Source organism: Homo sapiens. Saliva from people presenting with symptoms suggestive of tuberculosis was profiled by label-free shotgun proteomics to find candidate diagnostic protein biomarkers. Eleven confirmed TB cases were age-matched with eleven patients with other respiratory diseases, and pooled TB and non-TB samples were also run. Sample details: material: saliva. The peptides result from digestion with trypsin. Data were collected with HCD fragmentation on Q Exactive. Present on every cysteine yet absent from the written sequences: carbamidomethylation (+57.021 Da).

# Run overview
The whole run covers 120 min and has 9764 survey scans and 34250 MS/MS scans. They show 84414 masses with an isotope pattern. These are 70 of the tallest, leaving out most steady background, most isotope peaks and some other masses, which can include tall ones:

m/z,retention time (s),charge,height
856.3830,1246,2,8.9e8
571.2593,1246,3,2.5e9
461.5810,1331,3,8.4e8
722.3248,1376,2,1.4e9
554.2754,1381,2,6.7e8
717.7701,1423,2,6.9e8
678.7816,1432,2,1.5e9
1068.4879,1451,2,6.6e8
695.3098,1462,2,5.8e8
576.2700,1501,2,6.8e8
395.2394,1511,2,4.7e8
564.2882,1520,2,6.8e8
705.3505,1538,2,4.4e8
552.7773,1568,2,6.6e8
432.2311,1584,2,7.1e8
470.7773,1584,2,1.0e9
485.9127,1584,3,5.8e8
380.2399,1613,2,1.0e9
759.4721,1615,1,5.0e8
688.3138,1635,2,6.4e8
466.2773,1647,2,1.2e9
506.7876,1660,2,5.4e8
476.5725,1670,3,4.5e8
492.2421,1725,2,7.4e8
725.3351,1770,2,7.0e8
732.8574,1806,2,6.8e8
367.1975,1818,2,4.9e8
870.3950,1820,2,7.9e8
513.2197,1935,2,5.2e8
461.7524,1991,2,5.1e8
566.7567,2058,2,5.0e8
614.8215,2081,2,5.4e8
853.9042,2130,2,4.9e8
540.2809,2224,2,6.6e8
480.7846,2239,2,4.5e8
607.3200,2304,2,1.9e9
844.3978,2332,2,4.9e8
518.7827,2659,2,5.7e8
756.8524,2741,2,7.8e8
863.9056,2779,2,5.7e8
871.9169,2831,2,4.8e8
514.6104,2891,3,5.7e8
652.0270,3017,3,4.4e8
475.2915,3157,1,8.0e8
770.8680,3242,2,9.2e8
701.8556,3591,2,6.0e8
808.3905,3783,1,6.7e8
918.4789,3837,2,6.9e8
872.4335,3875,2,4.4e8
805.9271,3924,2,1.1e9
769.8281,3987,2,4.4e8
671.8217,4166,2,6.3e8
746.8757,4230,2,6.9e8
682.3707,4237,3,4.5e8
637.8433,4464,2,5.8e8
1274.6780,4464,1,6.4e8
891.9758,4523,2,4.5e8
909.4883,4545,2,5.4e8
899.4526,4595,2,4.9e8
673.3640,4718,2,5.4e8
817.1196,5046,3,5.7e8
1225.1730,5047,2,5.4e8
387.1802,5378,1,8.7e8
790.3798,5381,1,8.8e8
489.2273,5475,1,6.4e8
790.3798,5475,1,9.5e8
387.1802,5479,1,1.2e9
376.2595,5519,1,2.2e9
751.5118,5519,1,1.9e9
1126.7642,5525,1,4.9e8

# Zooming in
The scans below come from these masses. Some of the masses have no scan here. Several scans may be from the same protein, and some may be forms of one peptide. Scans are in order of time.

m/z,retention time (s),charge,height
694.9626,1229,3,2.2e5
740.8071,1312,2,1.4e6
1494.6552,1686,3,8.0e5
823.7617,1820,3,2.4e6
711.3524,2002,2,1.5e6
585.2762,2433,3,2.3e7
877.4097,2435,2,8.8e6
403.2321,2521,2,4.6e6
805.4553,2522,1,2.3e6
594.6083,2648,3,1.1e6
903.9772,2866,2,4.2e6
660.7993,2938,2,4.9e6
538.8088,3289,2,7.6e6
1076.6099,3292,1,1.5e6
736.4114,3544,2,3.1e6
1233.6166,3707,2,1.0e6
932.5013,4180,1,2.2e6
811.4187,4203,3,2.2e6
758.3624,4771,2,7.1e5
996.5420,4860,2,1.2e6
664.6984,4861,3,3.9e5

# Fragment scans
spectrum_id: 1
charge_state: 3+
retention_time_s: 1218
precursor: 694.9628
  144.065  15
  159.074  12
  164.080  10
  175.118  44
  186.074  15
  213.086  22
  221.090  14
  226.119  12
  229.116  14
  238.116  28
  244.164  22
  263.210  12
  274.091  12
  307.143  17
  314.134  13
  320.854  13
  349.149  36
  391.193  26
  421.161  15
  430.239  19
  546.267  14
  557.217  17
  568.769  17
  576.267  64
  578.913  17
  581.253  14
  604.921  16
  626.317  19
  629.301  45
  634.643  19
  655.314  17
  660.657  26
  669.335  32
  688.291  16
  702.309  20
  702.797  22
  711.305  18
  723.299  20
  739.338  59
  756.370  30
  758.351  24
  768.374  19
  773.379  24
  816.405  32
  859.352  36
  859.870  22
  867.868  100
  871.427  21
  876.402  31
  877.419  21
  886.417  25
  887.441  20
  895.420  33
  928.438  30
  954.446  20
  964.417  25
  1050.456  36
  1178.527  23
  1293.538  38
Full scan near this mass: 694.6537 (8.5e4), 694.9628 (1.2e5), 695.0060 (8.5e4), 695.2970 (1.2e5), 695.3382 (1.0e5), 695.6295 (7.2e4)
Assigned peaks:
y1 +R: 175.118
y3 +TD: 391.193
y5 +GQ: 576.267
y6 +Y: 739.338
y7 +H: 876.402
y9 +SS: 1050.456
y10 +Q: 1178.527
y11 +D: 1293.538
y12^2 +Q: 711.305
y15^2 +PDT: 867.868
y15^3: 578.913
b2 +YG: 221.090
b3 +Q: 349.149
y7-NH3: 859.352
y10-NH3^2: 581.253
y12-H2O^2: 702.309
y12-NH3^2: 702.797
int(PDT): 314.134
int(PDTQD): 557.217
First choice: YGQPDTQDQSSHYGQTDR
Confidence: 99%
Source protein: Repetin (RPTN, Q6XPR3)

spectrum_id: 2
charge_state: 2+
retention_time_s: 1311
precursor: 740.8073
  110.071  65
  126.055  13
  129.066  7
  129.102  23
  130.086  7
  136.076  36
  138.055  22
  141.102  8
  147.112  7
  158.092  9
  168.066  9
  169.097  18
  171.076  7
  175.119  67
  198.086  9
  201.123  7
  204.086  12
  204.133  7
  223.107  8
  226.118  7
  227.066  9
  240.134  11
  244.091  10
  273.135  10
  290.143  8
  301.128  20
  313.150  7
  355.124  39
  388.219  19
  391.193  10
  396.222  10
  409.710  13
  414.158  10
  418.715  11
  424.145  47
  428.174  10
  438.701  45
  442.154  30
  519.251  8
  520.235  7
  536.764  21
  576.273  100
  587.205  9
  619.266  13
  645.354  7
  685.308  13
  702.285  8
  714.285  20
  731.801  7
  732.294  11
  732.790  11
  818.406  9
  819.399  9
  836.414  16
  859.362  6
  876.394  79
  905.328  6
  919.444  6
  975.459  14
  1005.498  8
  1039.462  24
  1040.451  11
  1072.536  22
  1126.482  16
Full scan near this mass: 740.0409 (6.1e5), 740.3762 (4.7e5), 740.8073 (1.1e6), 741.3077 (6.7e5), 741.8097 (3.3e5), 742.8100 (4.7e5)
Assigned peaks:
y1 +R: 175.119
y2 +D: 290.143
y3 +T: 391.193
y4 +Q: 519.251
y5 +G: 576.273
y7 +HY: 876.394
y7^2: 438.701
y8 +Y: 1039.462
y8^2: 520.235
y9 +S: 1126.482
b2 +[Gln->pyro-Glu]-QD: 227.066
b3 +Q: 355.124
b4 +S: 442.154
y1-NH3: 158.092
y7-NH3: 859.362
y10-NH3^2: 619.266
b4-H2O: 424.145
b5-H2O: 587.205
a4: 414.158
p-H2O^2: 731.801
p-NH3^2: 732.294
int(DQ): 244.091
int(YH-CO): 273.135
int(YH): 301.128
H immonium: 110.071
Y immonium: 136.076
p-NH3^2 13C: 732.790
First choice: [Gln->pyro-Glu]-QDQSYHYGQTDR
Confidence: 99%
Source protein: Repetin (RPTN, Q6XPR3)

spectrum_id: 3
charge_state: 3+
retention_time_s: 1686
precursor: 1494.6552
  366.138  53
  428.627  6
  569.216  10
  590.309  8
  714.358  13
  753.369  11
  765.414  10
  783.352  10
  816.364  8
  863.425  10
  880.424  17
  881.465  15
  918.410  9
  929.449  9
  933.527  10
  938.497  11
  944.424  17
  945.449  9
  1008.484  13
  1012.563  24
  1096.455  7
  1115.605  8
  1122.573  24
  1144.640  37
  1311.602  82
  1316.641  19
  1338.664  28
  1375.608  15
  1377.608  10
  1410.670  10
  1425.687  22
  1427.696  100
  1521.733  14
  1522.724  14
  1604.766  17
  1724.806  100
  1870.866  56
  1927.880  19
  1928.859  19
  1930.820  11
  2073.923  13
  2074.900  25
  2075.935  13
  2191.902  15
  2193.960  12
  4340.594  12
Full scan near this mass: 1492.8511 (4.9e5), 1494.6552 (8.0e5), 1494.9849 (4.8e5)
Assigned peaks: nothing assigned
First choice: none found

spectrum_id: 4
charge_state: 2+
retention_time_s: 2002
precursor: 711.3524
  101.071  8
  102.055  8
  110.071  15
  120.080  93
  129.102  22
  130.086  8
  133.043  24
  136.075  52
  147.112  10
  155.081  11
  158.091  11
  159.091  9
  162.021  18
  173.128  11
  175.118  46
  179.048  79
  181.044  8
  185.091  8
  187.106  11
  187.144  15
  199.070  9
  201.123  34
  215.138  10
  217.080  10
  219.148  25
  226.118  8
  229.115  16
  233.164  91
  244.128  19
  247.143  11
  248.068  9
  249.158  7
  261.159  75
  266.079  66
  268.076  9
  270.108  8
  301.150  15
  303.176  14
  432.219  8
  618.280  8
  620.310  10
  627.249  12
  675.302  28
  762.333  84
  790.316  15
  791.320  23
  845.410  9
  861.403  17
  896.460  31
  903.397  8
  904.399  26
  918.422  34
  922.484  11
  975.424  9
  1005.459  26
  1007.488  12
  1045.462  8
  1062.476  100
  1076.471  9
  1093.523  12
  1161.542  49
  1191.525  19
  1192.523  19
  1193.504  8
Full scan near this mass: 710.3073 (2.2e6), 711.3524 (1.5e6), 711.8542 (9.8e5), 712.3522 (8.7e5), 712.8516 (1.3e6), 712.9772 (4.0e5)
Assigned peaks:
y1 +R: 175.118
y3 +GA: 303.176
y4 +E: 432.219
y6 +GE: 618.280
y7 +G: 675.302
y8 +S: 762.333
y9 +V: 861.403
y10 +G: 918.422
y11 +S: 1005.459
y12 +G: 1062.476
y13 +V: 1161.542
b2 +LF: 261.159
y1-NH3: 158.091
a2: 233.164
int(VS): 187.106
int(FV-CO): 219.148
int(VGS-H2O): 226.118
int(VGS): 244.128
int(FV): 247.143
int(VGSG): 301.150
E immonium: 102.055
F immonium: 120.080
First choice: LFVGSGVSGGEEGAR
Confidence: 99%
Source protein: 6-phosphogluconate dehydrogenase, decarboxylating (PGD, P52209)

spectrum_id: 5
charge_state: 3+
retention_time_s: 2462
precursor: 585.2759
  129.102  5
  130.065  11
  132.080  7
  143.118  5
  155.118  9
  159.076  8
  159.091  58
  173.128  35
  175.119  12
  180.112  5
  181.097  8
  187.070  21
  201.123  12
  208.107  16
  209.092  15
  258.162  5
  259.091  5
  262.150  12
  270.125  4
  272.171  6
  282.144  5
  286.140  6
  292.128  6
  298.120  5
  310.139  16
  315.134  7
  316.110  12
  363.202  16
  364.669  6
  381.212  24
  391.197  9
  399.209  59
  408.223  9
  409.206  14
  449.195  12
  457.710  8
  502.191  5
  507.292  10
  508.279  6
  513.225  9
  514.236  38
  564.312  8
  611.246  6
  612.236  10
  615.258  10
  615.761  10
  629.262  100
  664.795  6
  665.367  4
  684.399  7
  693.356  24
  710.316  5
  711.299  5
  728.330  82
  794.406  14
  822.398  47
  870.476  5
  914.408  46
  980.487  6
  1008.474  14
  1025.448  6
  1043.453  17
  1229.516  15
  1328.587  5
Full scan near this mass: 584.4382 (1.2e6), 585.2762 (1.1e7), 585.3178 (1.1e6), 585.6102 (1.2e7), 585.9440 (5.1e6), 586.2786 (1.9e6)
Assigned peaks:
y1 +R: 175.119
y2 +S: 262.150
y3 +H: 399.209
y4 +D: 514.236
y5 +D: 629.262
y5^2: 315.134
y6 +V: 728.330
y6^2: 364.669
y7 +W: 914.408
y7^2: 457.710
y8 +E: 1043.453
y10 +GE: 1229.516
y10^2: 615.258
y11 +V: 1328.587
y11^2: 664.795
y5-H2O: 611.246
y5-NH3: 612.236
y6-H2O: 710.316
y6-NH3: 711.299
y7-NH3^2: 449.195
y8-H2O: 1025.448
y8-H2O^2: 513.225
b2-H2O: 208.107
b2-NH3: 209.092
b3-NH3: 310.139
b4-H2O: 408.223
b4-NH3: 409.206
b5-H2O: 507.292
b5-NH3: 508.279
b6-H2O: 564.312
b7-H2O: 693.356
b8-H2O: 822.398
b9-H2O: 1008.474
int(GE-CO): 159.076
int(TV-CO): 173.128
int(GE): 187.070
int(TV): 201.123
int(EE): 259.091
int(VGE): 286.140
int(GEE): 316.110
int(GEEW): 502.191
W immonium: 159.091
y10^2 13C: 615.761
First choice: QPTVVGEEWVDDHSR
Confidence: 99%
Source protein: Cornulin (CRNN, Q9UBG3)

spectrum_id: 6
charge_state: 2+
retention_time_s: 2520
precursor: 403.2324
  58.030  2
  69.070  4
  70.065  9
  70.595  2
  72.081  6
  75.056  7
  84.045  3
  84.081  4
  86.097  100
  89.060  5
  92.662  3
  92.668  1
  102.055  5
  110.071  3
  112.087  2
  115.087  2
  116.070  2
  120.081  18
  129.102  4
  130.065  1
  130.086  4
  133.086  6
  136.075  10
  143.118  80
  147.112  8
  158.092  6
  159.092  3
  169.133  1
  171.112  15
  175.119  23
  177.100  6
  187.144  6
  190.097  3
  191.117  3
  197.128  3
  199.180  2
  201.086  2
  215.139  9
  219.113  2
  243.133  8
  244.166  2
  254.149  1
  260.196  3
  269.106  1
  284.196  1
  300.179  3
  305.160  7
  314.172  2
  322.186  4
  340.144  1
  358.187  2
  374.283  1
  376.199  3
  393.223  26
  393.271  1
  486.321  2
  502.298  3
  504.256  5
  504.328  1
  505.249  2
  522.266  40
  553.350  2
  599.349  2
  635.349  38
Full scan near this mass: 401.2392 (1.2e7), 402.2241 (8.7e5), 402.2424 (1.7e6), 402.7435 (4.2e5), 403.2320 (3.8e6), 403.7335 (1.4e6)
Assigned peaks:
y1 +R: 175.119
y2 +F: 322.186
y3 +A: 393.223
y4 +E: 522.266
y5 +I: 635.349
b2 +GI: 171.112
b3 +I: 284.196
y1-NH3: 158.092
y2-NH3: 305.160
y3-NH3: 376.199
y4-H2O: 504.256
a2: 143.118
int(AF-CO): 191.117
int(EA): 201.086
int(IE-CO): 215.139
int(AF): 219.113
int(IE): 243.133
int(IEA): 314.172
E-H2O immonium: 84.045
L/I immonium: 86.097
E immonium: 102.055
R-NH3 immonium: 112.087
F immonium: 120.081
First choice: GIIEAFR
Confidence: 98%
Source protein: Cornulin (CRNN, Q9UBG3)

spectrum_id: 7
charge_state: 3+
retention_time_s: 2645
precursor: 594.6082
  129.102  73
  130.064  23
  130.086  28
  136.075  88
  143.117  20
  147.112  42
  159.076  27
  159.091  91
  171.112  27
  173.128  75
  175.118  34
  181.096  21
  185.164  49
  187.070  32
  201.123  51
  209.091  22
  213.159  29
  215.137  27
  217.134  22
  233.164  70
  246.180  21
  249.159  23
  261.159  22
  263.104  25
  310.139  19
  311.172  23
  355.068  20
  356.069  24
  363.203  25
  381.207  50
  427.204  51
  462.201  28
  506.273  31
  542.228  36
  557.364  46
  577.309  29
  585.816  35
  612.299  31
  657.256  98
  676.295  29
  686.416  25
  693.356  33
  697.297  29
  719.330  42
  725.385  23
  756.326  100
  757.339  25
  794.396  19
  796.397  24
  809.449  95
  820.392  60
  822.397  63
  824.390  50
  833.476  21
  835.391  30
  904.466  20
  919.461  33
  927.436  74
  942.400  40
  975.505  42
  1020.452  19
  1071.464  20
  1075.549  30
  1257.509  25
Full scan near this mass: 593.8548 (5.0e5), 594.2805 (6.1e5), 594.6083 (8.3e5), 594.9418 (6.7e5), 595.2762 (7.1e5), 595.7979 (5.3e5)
Relative to scan 5, the neutral mass is about 28.00 Da heavier. Recurring here: scan 5's y1. Shifted by that mass: that scan's y3 to 427.204, y4 to 542.228, y5 to 657.256, y6 to 756.326, y7 to 942.400.
Assigned peaks:
y1 +R: 175.118
y3 +HS[Formyl]: 427.204
y4 +D: 542.228
y5 +D: 657.256
y6 +V: 756.326
y7 +W: 942.400
y10 +GEE: 1257.509
y4-NH3^2: 263.104
b2-NH3: 209.091
b3-NH3: 310.139
b7-H2O: 693.356
b8-H2O: 822.397
W immonium: 159.091
First choice: QPTVVGEEWVDDHS[Formyl]R
Confidence: 90%
Source protein: Cornulin (CRNN, Q9UBG3)

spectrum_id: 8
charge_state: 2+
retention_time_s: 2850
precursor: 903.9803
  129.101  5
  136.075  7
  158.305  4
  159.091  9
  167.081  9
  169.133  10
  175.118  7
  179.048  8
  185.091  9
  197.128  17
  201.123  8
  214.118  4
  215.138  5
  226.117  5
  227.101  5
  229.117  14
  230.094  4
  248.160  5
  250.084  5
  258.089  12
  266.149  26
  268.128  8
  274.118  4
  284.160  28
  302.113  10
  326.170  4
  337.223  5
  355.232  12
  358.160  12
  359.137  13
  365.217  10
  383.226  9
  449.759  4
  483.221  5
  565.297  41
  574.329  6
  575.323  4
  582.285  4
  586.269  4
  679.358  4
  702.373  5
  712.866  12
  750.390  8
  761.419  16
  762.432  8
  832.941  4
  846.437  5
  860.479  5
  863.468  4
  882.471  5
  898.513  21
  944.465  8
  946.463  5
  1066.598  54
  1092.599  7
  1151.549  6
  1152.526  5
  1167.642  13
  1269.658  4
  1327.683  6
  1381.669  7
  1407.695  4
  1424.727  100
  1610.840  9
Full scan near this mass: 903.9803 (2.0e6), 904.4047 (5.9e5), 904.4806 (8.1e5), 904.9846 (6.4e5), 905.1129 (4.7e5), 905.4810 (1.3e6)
Assigned peaks:
y1 +R: 175.118
y5: 574.329
y8 +PQV: 898.513
y8^2: 449.759
y10 +PA: 1066.598
y11 +T: 1167.642
y12 +C: 1327.683
y13 +P: 1424.727
y13^2: 712.866
y15 +SV: 1610.840
b2 +VP: 197.128
b3 +S: 284.160
b4 +V: 383.226
y11-H2O^2: 575.323
y13-NH3: 1407.695
b3-H2O: 266.149
b4-H2O: 365.217
a2: 169.133
a4: 355.232
int(PS-H2O): 167.081
int(PS): 185.091
int(PQ): 226.117
int(PC-CO): 230.094
int(PC): 258.089
int(PCT): 359.137
First choice: VPSVPCTPAPQVGTQIR
Confidence: 99%
Source protein: Keratin, type I cuticular Ha6 (KRT36, O76013) (or a close relative), a common contaminant

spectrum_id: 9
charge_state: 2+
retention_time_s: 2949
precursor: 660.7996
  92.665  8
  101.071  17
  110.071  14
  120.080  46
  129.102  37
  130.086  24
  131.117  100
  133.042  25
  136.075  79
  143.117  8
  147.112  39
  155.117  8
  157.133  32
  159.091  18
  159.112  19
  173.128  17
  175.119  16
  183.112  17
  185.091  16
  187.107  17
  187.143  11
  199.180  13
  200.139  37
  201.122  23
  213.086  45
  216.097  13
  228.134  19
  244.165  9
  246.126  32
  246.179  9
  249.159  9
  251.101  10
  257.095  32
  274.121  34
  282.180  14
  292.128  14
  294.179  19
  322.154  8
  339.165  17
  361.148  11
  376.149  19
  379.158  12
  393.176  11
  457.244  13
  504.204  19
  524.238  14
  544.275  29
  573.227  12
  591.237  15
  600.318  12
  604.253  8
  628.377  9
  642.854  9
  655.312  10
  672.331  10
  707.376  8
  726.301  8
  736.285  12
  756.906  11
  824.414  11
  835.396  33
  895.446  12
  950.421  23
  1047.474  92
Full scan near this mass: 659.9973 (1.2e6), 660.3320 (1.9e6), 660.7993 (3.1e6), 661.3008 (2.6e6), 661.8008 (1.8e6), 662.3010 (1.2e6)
Assigned peaks:
y1 +K: 147.112
y2 +F: 294.179
y3 +Y: 457.244
y4 +S: 544.275
y5 +Q: 672.331
y6 +Y: 835.396
y7 +D: 950.421
y8 +P: 1047.474
y8^2: 524.238
y9^2 +C: 604.253
b2 +IC: 274.121
y1-H2O: 129.102
y1-NH3: 130.086
y5-NH3: 655.312
a2: 246.126
int(YQS-H2O): 361.148
int(PDY): 376.149
int(YQS): 379.158
int(PDYQ): 504.204
int(PDYQS): 591.237
Q immonium: 101.071
F immonium: 120.080
C(cam) immonium: 133.042
Y immonium: 136.075
First choice: ICPDYQSYFK
Confidence: 99%
Source protein: Keratin, type I cuticular Ha6 (KRT36, O76013) (or a close relative), a common contaminant

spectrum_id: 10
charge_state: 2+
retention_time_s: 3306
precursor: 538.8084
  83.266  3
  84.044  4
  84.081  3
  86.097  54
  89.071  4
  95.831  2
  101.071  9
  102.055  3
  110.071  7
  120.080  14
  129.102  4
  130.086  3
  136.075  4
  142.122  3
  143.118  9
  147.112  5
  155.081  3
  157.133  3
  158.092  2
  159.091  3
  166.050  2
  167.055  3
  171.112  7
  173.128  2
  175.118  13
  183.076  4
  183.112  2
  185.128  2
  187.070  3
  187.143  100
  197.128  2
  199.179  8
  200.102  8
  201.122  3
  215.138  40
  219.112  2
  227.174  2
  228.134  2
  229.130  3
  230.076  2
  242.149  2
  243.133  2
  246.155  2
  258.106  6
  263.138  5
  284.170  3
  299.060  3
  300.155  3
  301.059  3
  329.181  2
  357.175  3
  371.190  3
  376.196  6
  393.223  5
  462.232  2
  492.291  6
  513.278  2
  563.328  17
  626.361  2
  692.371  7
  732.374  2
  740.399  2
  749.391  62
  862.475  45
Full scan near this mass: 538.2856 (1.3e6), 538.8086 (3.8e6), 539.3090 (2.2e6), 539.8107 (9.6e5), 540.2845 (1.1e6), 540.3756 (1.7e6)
Assigned peaks:
y1 +R: 175.118
y2 +A: 246.155
y3 +F: 393.223
y4 +V: 492.291
y5 +A: 563.328
y6 +E: 692.371
y7 +G: 749.391
y8 +I: 862.475
b2 +TL: 215.138
y1-NH3: 158.092
y2-NH3: 229.130
y3-NH3: 376.196
b2-H2O: 197.128
a2: 187.143
int(IG-CO): 143.118
int(IG): 171.112
int(GE): 187.070
int(LI-CO): 199.179
int(FA): 219.112
int(LI): 227.174
int(GEA): 258.106
int(IGE): 300.155
int(GEAV): 357.175
int(IGEA): 371.190
E-H2O immonium: 84.044
L/I immonium: 86.097
E immonium: 102.055
F immonium: 120.080
First choice: TLIGEAVFAR
Confidence: 99%
Source protein: 6-phosphogluconate dehydrogenase, decarboxylating (PGD, P52209)

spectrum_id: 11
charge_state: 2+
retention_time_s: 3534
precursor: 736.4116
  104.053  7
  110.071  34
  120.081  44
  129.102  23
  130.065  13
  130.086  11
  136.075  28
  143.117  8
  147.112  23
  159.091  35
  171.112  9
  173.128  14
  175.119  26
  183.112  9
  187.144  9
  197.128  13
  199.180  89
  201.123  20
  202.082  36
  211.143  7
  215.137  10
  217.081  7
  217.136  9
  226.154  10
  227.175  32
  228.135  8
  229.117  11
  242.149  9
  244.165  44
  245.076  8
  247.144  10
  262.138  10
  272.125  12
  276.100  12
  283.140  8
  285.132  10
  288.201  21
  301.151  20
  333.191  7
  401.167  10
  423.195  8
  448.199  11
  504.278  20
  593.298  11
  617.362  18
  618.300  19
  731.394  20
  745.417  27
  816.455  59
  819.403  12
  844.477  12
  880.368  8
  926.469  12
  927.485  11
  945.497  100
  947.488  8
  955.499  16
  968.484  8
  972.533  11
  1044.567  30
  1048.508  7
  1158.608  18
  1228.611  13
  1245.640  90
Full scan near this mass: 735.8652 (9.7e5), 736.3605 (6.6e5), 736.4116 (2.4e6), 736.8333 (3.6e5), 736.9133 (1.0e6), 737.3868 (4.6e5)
Assigned peaks:
y1 +R: 175.119
y2 +I: 288.201
y4 +SE: 504.278
y5 +L: 617.362
y6 +Q: 745.417
y7 +A: 816.455
y8 +E: 945.497
y9 +V: 1044.567
y10 +N: 1158.608
y11 +S: 1245.640
b2 +LI: 227.175
y8-H2O: 927.485
y11-NH3: 1228.611
a2: 199.180
int(IS-CO): 173.128
int(IS-H2O): 183.112
int(IS): 201.123
int(SN): 202.082
int(SE): 217.081
int(VE): 229.117
int(QL): 242.149
int(SNV-H2O): 283.140
int(SNV): 301.151
First choice: LISNVEAQLSEIR
Confidence: 99%
Source protein: Keratin, type I cuticular Ha6 (KRT36, O76013) (or a close relative), a common contaminant

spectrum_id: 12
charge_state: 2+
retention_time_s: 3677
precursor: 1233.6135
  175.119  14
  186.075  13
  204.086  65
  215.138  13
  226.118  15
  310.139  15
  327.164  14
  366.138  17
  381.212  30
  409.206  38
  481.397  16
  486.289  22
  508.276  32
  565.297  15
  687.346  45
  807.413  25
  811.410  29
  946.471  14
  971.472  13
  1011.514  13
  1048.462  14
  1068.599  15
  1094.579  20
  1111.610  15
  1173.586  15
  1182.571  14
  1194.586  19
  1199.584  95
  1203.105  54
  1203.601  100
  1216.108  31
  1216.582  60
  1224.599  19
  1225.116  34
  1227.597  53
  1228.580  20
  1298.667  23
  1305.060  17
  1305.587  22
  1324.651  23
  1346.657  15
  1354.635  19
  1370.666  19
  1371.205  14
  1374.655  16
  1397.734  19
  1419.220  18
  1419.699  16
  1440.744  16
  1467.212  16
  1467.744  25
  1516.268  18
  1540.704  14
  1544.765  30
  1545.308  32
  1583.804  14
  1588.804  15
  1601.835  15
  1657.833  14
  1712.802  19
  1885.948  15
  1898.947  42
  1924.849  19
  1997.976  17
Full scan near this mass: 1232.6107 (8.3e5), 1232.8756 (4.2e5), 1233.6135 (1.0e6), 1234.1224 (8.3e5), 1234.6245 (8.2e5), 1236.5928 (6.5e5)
Assigned peaks: nothing assigned
First choice: unidentified

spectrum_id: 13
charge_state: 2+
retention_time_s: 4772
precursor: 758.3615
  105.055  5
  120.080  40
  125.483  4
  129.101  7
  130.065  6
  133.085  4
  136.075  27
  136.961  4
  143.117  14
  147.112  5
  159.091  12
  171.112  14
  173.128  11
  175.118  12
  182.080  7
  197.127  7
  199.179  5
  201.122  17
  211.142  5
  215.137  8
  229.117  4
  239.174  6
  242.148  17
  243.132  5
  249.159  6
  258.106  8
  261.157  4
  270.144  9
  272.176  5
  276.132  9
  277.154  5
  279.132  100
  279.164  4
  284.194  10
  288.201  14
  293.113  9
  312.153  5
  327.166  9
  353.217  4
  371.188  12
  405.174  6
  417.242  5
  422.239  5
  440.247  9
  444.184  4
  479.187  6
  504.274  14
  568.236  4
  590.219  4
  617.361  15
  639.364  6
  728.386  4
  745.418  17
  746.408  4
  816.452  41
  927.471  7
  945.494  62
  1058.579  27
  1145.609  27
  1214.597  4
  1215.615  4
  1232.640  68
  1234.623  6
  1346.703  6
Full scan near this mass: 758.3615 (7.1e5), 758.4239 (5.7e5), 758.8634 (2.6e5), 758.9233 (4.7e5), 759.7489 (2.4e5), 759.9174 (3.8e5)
Assigned peaks:
y1 +Y: 182.080
y2 +P: 279.132
b2 +IQ: 242.148
b3 +E: 371.188
int(EFQ): 405.174
int(YEFQ): 568.236
F immonium: 120.080
Y immonium: 136.075
W immonium: 159.091
First choice: IQEWYEFQIPY
Confidence: 25%
Source protein: Keratin, type I cuticular Ha6 (KRT36, O76013) (or a close relative), a common contaminant, if the peptide is right

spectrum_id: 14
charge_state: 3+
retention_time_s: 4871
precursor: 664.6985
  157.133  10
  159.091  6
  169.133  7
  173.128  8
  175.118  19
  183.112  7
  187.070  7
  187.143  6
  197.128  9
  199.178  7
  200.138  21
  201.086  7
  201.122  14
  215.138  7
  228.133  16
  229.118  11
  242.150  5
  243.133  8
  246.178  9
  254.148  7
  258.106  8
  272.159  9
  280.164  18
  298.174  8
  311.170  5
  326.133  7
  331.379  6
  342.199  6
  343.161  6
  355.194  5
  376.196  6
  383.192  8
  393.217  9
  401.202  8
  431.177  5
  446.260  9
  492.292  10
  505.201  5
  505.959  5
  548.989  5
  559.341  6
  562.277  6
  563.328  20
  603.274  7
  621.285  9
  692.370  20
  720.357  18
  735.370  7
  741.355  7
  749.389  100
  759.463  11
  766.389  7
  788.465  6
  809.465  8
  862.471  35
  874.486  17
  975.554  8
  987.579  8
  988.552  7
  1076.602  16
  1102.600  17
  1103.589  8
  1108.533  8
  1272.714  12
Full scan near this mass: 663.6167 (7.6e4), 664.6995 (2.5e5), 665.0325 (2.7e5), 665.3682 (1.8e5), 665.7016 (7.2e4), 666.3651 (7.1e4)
Relative to scan 10, the neutral mass is about 915.47 Da heavier. Recurring here: that scan's y1, y3, y4, y5, y6, y7 and y8.
Assigned peaks:
y1 +R: 175.118
y3 +FA: 393.217
y4 +V: 492.292
y5 +A: 563.328
y6 +E: 692.370
y7 +G: 749.389
y8 +I: 862.471
y9 +L: 975.554
y10 +T: 1076.602
y12 +PV: 1272.714
b3 +SAL: 272.159
b4 +E: 401.202
b6 +YG: 621.285
b7 +V: 720.357
y3-NH3: 376.196
b3-H2O: 254.148
b4-H2O: 383.192
b6-H2O: 603.274
int(VP-CO): 169.133
int(VT-CO): 173.128
int(VT-H2O): 183.112
int(GE): 187.070
int(TL-CO): 187.143
int(VP): 197.128
int(EA): 201.086
int(VT): 201.122
int(TL): 215.138
int(LE): 243.133
int(GEA): 258.106
int(PVT-H2O): 280.164
int(PVT): 298.174
First choice: SALEYGVPVTLIGEAVFAR
Confidence: 98%
Source protein: 6-phosphogluconate dehydrogenase, decarboxylating (PGD, P52209)

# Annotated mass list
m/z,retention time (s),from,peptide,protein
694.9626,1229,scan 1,YGQPDTQDQSSHYGQTDR,RPTN
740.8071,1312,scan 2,[Gln->pyro-Glu]-QDQSYHYGQTDR,RPTN
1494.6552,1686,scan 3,unassigned,-
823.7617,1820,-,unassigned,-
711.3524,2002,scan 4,LFVGSGVSGGEEGAR,PGD
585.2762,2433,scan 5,QPTVVGEEWVDDHSR,CRNN
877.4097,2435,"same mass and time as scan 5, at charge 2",QPTVVGEEWVDDHSR,CRNN
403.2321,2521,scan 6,GIIEAFR,CRNN
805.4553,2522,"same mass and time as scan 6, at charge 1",GIIEAFR,CRNN
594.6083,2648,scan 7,QPTVVGEEWVDDHS[Formyl]R,CRNN
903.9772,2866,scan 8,VPSVPCTPAPQVGTQIR,"KRT36 (or a close relative), a contaminant"
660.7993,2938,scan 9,ICPDYQSYFK,"KRT36 (or a close relative), a contaminant"
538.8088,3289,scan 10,TLIGEAVFAR,PGD
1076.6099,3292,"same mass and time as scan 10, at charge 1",TLIGEAVFAR,PGD
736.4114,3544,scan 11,LISNVEAQLSEIR,"KRT36 (or a close relative), a contaminant"
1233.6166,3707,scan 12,unassigned,-
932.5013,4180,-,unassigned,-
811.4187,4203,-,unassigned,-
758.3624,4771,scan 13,IQEWYEFQIPY (only a guess),"KRT36 (or a close relative), a contaminant, if the peptide is right"
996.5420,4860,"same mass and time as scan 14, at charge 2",SALEYGVPVTLIGEAVFAR,PGD
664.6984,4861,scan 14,SALEYGVPVTLIGEAVFAR,PGD

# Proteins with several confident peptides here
- Scans 1 and 2: 2 peptides of Repetin (RPTN, Q6XPR3). These scans cover residues 301-312 and 379-396 of its 784 residues.
- Scans 4, 10 and 14: 3 peptides of 6-phosphogluconate dehydrogenase, decarboxylating (PGD, P52209). These scans cover residues 122-136 and 270-288 of its 483 residues.
- Scans 5, 6 and 7: 2 peptides of Cornulin (CRNN, Q9UBG3). These scans cover residues 10-16 and 434-448 of its 495 residues.
- Scans 8, 9 and 11: 3 peptides of Keratin, type I cuticular Ha6 (KRT36, O76013), a common contaminant. These scans cover residues 136-145, 354-366 and 428-444 of its 467 residues. Scan 13 may belong here too.